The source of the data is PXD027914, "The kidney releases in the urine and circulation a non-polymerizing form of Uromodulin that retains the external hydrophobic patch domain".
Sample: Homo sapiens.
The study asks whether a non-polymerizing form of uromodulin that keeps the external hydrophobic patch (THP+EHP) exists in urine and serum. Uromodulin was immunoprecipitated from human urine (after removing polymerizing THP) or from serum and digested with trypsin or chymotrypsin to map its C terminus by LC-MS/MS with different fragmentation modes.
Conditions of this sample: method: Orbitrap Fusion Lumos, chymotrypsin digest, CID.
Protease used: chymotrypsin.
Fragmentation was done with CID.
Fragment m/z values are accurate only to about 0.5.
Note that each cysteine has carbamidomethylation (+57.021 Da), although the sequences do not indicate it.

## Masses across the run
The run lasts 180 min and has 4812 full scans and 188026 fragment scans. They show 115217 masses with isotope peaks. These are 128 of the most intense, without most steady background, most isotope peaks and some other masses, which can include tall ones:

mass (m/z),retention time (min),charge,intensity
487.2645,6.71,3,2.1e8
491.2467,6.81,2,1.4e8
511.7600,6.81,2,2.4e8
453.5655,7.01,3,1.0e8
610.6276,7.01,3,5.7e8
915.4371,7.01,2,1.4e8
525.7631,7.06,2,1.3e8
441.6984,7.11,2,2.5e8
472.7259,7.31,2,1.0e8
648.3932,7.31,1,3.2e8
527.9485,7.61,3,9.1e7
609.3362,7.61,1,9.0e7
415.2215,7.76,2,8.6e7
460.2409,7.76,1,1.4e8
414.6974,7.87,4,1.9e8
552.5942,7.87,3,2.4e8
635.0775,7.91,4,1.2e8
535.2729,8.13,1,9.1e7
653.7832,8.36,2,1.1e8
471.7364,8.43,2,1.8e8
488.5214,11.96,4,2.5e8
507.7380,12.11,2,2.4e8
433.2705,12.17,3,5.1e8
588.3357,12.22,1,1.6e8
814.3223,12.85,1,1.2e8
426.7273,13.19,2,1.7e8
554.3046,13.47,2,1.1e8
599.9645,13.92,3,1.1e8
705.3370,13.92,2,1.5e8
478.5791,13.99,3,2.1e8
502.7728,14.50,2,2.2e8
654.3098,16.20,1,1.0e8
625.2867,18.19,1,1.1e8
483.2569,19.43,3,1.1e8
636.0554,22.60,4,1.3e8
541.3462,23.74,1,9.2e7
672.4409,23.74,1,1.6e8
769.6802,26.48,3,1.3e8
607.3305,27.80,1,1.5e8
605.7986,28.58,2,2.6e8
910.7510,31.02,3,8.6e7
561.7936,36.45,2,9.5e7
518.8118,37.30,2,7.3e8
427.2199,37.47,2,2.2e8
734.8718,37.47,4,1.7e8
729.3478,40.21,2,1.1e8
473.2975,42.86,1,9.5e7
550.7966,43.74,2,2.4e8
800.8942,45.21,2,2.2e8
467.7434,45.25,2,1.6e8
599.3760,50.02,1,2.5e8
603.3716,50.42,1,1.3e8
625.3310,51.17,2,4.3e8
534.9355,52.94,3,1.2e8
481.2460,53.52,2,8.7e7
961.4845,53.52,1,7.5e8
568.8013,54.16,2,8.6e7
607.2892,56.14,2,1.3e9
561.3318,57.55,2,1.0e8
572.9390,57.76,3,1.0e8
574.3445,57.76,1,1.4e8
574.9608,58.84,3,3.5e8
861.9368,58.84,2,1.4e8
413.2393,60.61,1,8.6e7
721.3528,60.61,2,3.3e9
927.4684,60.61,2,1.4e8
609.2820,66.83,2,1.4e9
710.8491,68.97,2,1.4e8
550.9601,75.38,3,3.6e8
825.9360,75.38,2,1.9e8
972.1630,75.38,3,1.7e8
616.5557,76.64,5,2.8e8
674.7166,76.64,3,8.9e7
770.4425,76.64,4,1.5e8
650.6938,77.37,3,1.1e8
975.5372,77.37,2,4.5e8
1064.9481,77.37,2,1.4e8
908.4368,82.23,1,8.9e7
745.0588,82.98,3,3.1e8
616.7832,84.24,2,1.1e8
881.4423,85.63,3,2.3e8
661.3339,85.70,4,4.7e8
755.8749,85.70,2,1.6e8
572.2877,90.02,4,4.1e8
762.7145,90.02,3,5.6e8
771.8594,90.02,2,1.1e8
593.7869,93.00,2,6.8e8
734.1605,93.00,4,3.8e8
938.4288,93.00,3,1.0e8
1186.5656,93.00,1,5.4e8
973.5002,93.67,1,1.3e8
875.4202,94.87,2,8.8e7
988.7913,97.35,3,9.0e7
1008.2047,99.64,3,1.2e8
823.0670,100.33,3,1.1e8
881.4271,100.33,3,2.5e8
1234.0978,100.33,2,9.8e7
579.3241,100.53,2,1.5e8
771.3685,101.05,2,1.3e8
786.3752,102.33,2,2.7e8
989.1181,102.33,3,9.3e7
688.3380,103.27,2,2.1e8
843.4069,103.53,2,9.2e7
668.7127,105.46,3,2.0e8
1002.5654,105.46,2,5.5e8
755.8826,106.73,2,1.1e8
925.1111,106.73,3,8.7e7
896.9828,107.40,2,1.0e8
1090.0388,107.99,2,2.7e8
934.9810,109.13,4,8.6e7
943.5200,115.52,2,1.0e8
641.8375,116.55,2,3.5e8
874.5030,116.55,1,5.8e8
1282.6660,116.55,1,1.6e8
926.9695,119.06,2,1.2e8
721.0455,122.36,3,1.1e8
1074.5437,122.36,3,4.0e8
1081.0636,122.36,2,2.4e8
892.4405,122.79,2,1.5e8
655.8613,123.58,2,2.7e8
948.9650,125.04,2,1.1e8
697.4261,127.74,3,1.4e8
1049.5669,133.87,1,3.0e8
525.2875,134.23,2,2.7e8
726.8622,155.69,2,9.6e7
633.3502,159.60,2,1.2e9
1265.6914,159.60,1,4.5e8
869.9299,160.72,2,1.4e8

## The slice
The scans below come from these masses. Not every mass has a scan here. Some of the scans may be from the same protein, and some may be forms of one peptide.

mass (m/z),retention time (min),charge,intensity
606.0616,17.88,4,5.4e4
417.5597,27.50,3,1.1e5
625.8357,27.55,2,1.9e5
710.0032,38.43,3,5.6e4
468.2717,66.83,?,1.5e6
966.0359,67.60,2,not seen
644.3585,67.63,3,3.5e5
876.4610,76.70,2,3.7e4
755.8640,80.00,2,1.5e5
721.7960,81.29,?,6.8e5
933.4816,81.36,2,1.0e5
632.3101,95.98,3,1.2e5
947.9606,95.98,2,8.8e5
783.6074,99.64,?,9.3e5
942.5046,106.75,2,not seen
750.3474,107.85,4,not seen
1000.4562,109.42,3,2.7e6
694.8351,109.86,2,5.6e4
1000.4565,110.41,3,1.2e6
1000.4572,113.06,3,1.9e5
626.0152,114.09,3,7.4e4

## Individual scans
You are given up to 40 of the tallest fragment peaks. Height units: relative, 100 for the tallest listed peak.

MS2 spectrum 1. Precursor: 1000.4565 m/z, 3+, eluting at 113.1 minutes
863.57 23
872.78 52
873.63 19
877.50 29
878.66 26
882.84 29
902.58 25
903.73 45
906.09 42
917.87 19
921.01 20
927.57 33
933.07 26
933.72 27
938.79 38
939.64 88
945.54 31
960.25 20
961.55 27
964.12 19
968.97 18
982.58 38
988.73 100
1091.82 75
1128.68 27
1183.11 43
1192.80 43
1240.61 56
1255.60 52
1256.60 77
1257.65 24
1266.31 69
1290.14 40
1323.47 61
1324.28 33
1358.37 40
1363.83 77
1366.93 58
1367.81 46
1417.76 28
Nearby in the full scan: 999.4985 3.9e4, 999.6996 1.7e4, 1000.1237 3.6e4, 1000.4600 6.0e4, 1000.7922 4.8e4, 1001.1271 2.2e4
Fragment ions: y10 (1255.60) | y20^2 (1183.11) | y21^2 +D (1240.61) | y22^2 +V (1290.14) | y23^2 +F (1363.83) | b15^2 (872.78) | b19^2 (1128.68) | b20^2 +Q (1192.80) | b21^2 +F (1266.31) | b22^2 +N[Deamidated] (1323.47) | b22^3 (882.84) | b23^2 +S (1366.93) | b24^2 +T (1417.76) | b24^3 (945.54)
Match: SWFVDDVEVHTAQ[Deamidated]TQPREEQFN[Deamidated]STF
Match probability: 0.30
Other contenders: SWFVDDVEVHTAQ[Deamidated]TQPREEQ[Deamidated]FNSTF (confidence 0.20); SWFVDDVEVHTAQTQ[Deamidated]PREEQFN[Deamidated]STF (confidence 0.15); SWFVDDVEVHTAQTQ[Deamidated]PREEQ[Deamidated]FNSTF (confidence 0.10); another sequence or form (confidence 0.25)

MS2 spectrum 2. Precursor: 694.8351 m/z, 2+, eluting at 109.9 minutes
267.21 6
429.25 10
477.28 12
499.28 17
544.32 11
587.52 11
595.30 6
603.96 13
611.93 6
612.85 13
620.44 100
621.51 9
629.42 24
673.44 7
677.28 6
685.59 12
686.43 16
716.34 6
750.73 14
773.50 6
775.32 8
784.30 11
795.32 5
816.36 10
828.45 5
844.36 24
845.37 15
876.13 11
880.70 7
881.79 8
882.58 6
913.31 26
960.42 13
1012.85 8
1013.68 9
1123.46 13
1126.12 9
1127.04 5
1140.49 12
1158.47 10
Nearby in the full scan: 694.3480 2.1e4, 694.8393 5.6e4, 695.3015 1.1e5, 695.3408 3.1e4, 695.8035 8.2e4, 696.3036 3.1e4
Fragment ions: y4 (429.25) | y5 +D (544.32) | y6 +E (673.44) | b6 (716.34) | b8 +ED (960.42) | b10 +PT (1158.47) | y7-H2O (784.30) | b7-NH3 (828.45) | b10-H2O (1140.49)
Match: LMDLNEEDPTVL
Match probability: 0.90
Protein: Serum paraoxonase/arylesterase 1 (PON1, P27169)

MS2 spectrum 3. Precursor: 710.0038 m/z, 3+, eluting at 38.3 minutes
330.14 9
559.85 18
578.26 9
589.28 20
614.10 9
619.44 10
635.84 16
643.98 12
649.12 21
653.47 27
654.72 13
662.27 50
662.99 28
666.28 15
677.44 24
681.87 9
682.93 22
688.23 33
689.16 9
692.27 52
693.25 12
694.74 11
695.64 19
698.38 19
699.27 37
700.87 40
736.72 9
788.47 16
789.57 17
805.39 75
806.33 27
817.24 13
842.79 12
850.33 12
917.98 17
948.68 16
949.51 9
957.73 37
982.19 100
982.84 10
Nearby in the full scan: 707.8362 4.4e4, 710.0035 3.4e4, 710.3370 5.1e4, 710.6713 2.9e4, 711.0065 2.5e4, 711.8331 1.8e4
Fragment ions: y6 (805.39) | y12^2 (736.72) | y14^2 +EV (850.33) | y16^2 +DV (957.73) | b3 +VDD (330.14) | b12^2 (662.27) | b16^2 (917.98) | b17^2 +Q (982.19) | b11-H2O^2 (589.28) | b12-H2O^2 (653.47) | y6 isotope (806.33)
Match: VDDVEVHTAQTQPREEQF
Match probability: 0.90

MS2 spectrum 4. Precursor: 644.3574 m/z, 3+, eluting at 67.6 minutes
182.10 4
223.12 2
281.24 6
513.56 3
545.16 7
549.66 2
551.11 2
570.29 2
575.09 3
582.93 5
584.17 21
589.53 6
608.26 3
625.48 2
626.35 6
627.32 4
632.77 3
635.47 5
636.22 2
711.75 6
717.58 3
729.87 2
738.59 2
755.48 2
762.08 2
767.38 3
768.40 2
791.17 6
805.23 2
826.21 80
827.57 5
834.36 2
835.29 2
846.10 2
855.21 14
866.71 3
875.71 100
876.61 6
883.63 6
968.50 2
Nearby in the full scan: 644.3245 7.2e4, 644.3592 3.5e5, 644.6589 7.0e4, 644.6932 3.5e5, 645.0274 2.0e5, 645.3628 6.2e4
Fragment ions: y1 +Y (182.10) | y2 +V (281.24) | y7 (834.36) | y13^2 (767.38) | b5 (625.48) | b6 +L (738.59) | b9^2 +TEE (549.66) | b12^2 +PKV (711.75) | b13^2 +T (762.08) | b14^2 +Q (826.21) | b15^2 +V (875.71) | b15^3 (584.17)
Match: RIQNILTEEPKVTQVY
Match probability: 0.99
Protein: Serum paraoxonase/arylesterase 1 (PON1, P27169)

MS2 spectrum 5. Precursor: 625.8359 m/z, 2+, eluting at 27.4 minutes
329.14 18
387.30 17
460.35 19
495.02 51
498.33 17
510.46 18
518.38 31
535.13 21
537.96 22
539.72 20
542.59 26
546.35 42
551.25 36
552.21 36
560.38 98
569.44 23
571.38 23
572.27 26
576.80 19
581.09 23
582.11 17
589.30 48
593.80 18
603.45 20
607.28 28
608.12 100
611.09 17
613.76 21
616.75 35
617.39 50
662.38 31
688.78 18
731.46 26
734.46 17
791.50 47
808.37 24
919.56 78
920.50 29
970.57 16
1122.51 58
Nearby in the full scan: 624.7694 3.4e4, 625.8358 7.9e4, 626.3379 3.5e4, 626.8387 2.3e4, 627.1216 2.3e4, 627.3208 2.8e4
Fragment ions: y4 (460.35) | y5 +E (589.30) | y9 (1122.51) | b5 (662.38) | b6 +E (791.50) | b7 +K (919.56) | b9^2 +SL (560.38) | y5-H2O (571.38) | b3-NH3 (387.30) | precursor-H2O^2 (616.75) | b7 isotope (920.50)
Match: KFQEEEKSLL
Match probability: 0.99
Protein: Serum paraoxonase/arylesterase 1 (PON1, P27169)

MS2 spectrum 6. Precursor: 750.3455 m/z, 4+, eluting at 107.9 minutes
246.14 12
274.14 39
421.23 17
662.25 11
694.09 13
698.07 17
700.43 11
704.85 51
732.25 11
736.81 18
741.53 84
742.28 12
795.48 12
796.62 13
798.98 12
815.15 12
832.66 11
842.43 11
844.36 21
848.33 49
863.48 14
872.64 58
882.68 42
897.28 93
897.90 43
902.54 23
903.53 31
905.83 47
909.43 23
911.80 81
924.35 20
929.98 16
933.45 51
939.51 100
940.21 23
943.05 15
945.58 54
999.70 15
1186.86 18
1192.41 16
Fragment ions: y12^2 (742.28) | y14^2 +AQ[Deamidated] (842.43) | y23^3 (909.43) | b2 +SW (274.14) | b3 +F (421.23) | b12^2 (694.09) | b17^2 (999.70) | b20^2 +EEQ (1192.41) | b20^3 (795.48) | b22^3 +FN (882.68) | b23^3 +S (911.80) | b24^3 +T (945.58) | b6-H2O (732.25) | a2 (246.14) | y7 or b15^2 (872.64)
Match: SWFVDDVEVHTAQ[Deamidated]TQPREEQFNSTF
Match probability: 0.30
Other contenders: SWFVDDVEVHTAQTQPREEQFN[Deamidated]STF (confidence 0.15); SWFVDDVEVHTAQTQPREEQ[Deamidated]FNSTF (confidence 0.10); SWFVDDVEVHTAQTQPREEQFNSTF with an M+1 precursor (confidence 0.10); another sequence or form (confidence 0.35)

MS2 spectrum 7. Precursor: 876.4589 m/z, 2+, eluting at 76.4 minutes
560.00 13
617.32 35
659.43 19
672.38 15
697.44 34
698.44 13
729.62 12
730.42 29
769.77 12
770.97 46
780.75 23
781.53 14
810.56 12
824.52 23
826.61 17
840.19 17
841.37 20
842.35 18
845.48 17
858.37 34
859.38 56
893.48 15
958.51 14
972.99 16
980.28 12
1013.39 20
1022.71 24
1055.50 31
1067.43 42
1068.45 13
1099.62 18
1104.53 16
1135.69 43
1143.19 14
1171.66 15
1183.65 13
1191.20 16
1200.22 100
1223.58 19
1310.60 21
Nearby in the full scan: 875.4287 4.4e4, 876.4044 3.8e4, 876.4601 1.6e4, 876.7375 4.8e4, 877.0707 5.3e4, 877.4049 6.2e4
Fragment ions: y5 (617.32) | y6 +L (730.42) | y7 +E (859.38) | y8 +V (958.51) | y9 +P (1055.50) | y10 +Q (1183.65) | b6 (697.44) | b8 +PV (893.48) | b9 +E (1022.71) | b10 +L (1135.69) | b6 isotope (698.44)
Match: ALREVQPVELPNCNL
Match probability: 0.99
Protein: Serum paraoxonase/arylesterase 1 (PON1, P27169)

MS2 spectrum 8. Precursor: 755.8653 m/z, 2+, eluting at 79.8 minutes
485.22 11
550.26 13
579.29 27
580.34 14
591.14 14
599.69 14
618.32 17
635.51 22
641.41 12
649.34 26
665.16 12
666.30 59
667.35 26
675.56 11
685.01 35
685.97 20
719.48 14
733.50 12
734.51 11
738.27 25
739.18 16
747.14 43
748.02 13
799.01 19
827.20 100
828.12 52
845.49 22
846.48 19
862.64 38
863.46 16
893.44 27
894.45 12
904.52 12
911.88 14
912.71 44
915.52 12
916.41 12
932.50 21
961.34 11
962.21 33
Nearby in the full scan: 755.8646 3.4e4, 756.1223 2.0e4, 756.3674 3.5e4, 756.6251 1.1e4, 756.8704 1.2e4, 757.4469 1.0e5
Fragment ions: y5 (579.29) | y6 +S (666.30) | y8 +NI (893.44) | b6 (618.32) | b8 +NI (845.49) | b9 +S (932.50) | y6-NH3 (649.34) | precursor-H2O^2 (747.14) | y6 isotope (667.35) | y8 isotope (894.45)
Match: DFANGINISPDGKY
Match probability: 0.90
Protein: Serum paraoxonase/arylesterase 1 (PON1, P27169)

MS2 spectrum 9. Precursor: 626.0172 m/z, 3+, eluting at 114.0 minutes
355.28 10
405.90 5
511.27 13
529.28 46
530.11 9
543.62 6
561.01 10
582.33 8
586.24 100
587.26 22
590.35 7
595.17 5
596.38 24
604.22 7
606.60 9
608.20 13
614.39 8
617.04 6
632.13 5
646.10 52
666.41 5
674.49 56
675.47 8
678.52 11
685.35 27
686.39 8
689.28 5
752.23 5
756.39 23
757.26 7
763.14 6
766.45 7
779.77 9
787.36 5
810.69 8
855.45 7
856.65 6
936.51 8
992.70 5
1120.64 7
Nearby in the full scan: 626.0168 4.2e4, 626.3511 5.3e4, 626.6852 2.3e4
Fragment ions: y4 (529.28) | y5 +G (586.24) | y6 +V (685.35) | y7 +A (756.39) | y8 +V (855.45) | b3 +KLL (355.28) | b10 (1120.64) | b10^2 (561.01) | b11^2 +A (596.38) | b12^2 +V (646.10) | b13^2 +G (674.49) | b15^2 +PE (787.36) | y11-H2O^2 (590.35) | b9^2 or y4-H2O (511.27) | y4 isotope (530.11) | y5 isotope (587.26) | y6 isotope (686.39) | y7 isotope (757.26)
Match: KLLPNLNDIVAVGPEHF
Match probability: 0.90
Protein: Serum paraoxonase/arylesterase 1 (PON1, P27169)

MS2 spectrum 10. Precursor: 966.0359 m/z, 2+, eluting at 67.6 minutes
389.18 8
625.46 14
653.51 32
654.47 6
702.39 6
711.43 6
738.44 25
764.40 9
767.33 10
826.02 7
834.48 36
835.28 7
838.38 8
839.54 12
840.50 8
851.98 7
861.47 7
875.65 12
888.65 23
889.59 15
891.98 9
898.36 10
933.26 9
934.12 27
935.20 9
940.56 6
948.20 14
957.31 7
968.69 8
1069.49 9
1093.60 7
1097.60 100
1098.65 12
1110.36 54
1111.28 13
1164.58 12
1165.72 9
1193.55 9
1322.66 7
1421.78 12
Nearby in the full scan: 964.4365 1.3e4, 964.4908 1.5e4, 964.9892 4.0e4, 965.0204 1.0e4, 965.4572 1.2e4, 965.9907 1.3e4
The same neutral mass as scan 4, at another charge and at about the same time. The peaks in common include that scan's b5, b6, b12^2, b14^2, b15^2, y7 and y13^2.
Fragment ions: y7 (834.48) | y10 +TEE (1193.55) | y13^2 +NIL (767.33) | b5 (625.46) | b6 +L (738.44) | b7 +T (839.54) | b8 +E (968.69) | b9 +E (1097.60) | b11 +PK (1322.66) | b12 +V (1421.78) | b12^2 (711.43) | b14^2 +TQ (826.02) | b15^2 +V (875.65) | a8 (940.56) | b7 isotope (840.50) | b9 isotope (1098.65)
Match: RIQNILTEEPKVTQVY
Match probability: 0.99
Protein: Serum paraoxonase/arylesterase 1 (PON1, P27169)

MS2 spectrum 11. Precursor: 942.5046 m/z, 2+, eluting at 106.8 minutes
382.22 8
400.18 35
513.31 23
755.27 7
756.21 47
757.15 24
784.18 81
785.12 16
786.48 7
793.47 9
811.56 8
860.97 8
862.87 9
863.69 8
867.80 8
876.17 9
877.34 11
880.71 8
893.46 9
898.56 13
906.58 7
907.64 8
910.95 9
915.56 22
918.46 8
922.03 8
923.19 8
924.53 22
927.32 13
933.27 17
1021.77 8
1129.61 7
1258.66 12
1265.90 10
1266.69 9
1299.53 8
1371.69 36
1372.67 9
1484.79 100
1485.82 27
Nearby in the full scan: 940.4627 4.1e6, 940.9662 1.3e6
Fragment ions: y4 (400.18) | y5 +L (513.31) | y17^2 (893.46) | b11 (1129.61) | b12 +E (1258.66) | b13 +I (1371.69) | b14 +L (1484.79) | y4-H2O (382.22) | precursor-H2O^2 (933.27) | b13 isotope (1372.67) | b14 isotope (1485.82)
Match: VKGIETGSEDLEILPNGL
Match probability: 0.90
Protein: Serum paraoxonase/arylesterase 1 (PON1, P27169)

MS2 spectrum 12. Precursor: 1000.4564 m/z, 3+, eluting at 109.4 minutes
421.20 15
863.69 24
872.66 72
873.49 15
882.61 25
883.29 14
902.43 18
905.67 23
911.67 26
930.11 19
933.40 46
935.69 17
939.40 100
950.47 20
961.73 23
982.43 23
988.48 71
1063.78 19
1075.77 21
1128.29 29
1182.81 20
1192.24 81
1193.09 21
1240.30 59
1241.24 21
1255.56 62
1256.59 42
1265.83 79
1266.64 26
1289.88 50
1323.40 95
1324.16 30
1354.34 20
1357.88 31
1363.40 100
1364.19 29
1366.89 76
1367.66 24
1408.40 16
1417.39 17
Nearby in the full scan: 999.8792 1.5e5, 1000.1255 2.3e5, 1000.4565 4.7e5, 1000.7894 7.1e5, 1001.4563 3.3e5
Fragment ions: y10 (1255.56) | y16^2 (961.73) | y18^2 +EV (1075.77) | y20^2 +DV (1182.81) | y21^2 +D (1240.30) | y22^2 +V (1289.88) | y23^2 +F (1363.40) | b3 +SWF (421.20) | b15^2 (872.66) | b18^2 +PRE (1063.78) | b19^2 +E (1128.29) | b20^2 +Q (1192.24) | b21^2 +F (1265.83) | b22^2 +N[Deamidated] (1323.40) | b22^3 (882.61) | b23^2 +S (1366.89) | b23^3 (911.67) | b24^2 +T (1417.39) | y23-H2O^2 (1354.34) | b15-H2O^2 (863.69) | b23-H2O^2 (1357.88) | b24-H2O^2 (1408.40) | a8 (950.47) | y10 isotope (1256.59)
Match: SWFVDDVEVHTAQTQPREEQFN[Deamidated]STF with an M+1 precursor
Match probability: 0.80
Other contenders: another sequence or form (confidence 0.20)

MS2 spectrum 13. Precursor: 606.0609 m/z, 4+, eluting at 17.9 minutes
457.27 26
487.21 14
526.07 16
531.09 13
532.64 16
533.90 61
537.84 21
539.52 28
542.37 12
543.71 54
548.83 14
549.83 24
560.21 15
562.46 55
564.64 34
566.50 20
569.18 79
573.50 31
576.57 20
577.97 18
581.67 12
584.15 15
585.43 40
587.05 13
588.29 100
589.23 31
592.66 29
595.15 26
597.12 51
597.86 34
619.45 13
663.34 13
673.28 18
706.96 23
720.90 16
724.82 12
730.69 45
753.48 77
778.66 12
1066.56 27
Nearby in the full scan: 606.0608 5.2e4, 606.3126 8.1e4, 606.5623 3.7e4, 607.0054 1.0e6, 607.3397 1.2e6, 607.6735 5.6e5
Fragment ions: y6 (562.46) | b4 (457.27) | b5 +K (585.43) | b20^2 (1066.56)
Match: TEEPKVTQVYAENGTVLQGSTVA
Match probability: 0.60
Other contenders: another sequence or form (confidence 0.40)
Protein: Serum paraoxonase/arylesterase 1 (PON1, P27169), if the peptide is right

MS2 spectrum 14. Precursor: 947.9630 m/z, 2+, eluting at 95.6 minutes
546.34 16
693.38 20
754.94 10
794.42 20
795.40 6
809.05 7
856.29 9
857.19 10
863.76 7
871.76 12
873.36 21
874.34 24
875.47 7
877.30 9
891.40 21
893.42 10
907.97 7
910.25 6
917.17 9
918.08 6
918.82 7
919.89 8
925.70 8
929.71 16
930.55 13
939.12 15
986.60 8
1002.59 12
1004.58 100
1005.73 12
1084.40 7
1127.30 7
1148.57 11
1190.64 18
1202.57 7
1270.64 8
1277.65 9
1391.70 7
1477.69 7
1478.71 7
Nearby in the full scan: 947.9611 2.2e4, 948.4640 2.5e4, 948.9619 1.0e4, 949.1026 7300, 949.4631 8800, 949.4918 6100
Fragment ions: y6 (546.34) | y7 +F (693.38) | y8 +T (794.42) | y10 +PL (1004.58) | b7 (891.40) | b10 +PLT (1202.57) | b13 +FGA (1477.69) | y10-H2O (986.60) | b7-H2O (873.36) | b7-NH3 (874.34) | b9-NH3 (1084.40) | precursor-H2O^2 (939.12) | y8 isotope (795.40) | b7-NH3 isotope (875.47) | y10 isotope (1005.73)
Match: CQQWSSNPLTFGAGTKL
Match probability: 0.90

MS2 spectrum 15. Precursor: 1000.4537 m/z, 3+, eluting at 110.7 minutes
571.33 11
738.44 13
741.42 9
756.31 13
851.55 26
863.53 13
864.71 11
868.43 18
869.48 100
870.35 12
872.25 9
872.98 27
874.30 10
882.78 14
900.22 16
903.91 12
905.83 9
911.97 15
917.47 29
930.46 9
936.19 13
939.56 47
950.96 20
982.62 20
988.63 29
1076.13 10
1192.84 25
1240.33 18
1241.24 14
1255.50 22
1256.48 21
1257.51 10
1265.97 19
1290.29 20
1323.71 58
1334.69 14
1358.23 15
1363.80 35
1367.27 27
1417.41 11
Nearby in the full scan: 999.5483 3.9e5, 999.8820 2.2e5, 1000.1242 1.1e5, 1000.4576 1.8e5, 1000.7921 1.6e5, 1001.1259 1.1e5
Fragment ions: y7 (874.30) | y18^2 (1076.13) | y22^2 (1290.29) | y23^2 +F (1363.80) | b20^2 (1192.84) | b21^2 +F (1265.97) | b22^2 +N[Deamidated] (1323.71) | b23^2 +S (1367.27) | b15-H2O^2 (863.53) | b23-H2O^2 (1358.23) | b16-H2O^2 or b23^3 (911.97)
Match: SWFVDDVEVHTAQTQPREEQ[Deamidated]FN[Deamidated]STF
Match probability: 0.55
Other contenders: SWFVDDVEVHTAQ[Deamidated]TQPREEQFN[Deamidated]STF (confidence 0.15); SWFVDDVEVHTAQTQ[Deamidated]PREEQFN[Deamidated]STF (confidence 0.10); another sequence or form (confidence 0.20)

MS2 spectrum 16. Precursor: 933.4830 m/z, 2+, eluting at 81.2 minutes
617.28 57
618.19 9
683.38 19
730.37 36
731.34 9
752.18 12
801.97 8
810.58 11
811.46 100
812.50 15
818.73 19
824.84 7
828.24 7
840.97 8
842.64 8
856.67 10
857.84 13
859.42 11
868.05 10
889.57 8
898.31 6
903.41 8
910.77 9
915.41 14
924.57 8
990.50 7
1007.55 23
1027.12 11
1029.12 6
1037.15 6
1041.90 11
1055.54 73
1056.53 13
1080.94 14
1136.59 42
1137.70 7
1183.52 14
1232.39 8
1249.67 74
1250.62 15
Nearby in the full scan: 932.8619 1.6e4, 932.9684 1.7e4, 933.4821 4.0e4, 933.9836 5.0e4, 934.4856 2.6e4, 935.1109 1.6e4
Relative to scan 7, this peptide measures about 114.05 Da heavier. The peaks in common include scan 7's y5, y6, y7, y9 and y10. Shifted by that mass: that scan's b6 to 811.46 (b7 here), b8 to 1007.55 (b9 here), b9 to 1136.59 (b10 here), b10 to 1249.67 (b11 here).
Fragment ions: y5 (617.28) | y6 +L (730.37) | y7 +E (859.42) | y9 +PV (1055.54) | y10 +Q (1183.52) | y14^2 (840.97) | b6 (683.38) | b7 +Q (811.46) | b9 +PV (1007.55) | b10 +E (1136.59) | b11 +L (1249.67) | b9-NH3 (990.50) | precursor-H2O^2 (924.57) | y5 isotope (618.19) | y6 isotope (731.34) | b7 isotope (812.50) | y9 isotope (1056.53) | b10 isotope (1137.70) | b11 isotope (1250.62)
Match: NALREVQPVELPNCNL
Match probability: 0.99
Protein: Serum paraoxonase/arylesterase 1 (PON1, P27169)

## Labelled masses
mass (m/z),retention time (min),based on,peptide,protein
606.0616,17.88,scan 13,TEEPKVTQVYAENGTVLQGSTVA (uncertain),"PON1, if the peptide is right"
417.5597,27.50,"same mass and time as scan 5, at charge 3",KFQEEEKSLL,PON1
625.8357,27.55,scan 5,KFQEEEKSLL,PON1
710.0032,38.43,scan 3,VDDVEVHTAQTQPREEQF,-
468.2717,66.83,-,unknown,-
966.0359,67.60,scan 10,RIQNILTEEPKVTQVY,PON1
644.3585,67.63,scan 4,RIQNILTEEPKVTQVY,PON1
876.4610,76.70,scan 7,ALREVQPVELPNCNL,PON1
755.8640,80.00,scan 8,DFANGINISPDGKY,PON1
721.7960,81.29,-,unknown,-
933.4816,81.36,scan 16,NALREVQPVELPNCNL,PON1
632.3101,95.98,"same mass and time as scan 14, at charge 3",CQQWSSNPLTFGAGTKL,-
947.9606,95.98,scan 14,CQQWSSNPLTFGAGTKL,-
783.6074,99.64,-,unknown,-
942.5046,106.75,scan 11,VKGIETGSEDLEILPNGL,PON1
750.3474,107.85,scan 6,SWFVDDVEVHTAQ[Deamidated]TQPREEQFNSTF (only a guess),-
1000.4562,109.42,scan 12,SWFVDDVEVHTAQTQPREEQFN[Deamidated]STF with an M+1 precursor (uncertain),-
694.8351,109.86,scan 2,LMDLNEEDPTVL,PON1
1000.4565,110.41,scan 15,SWFVDDVEVHTAQTQPREEQ[Deamidated]FN[Deamidated]STF (uncertain),-
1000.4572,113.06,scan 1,SWFVDDVEVHTAQ[Deamidated]TQPREEQFN[Deamidated]STF (only a guess),-
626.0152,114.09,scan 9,KLLPNLNDIVAVGPEHF,PON1

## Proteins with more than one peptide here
- Scans 2, 4, 5, 7, 8, 9, 10, 11 and 16: 8 peptides of Serum paraoxonase/arylesterase 1 (PON1, P27169). These scans cover residues 29-62, 87-98, 145-154, 162-178, 221-234 and 306-321 of its 355 residues. Scan 13 may belong here too.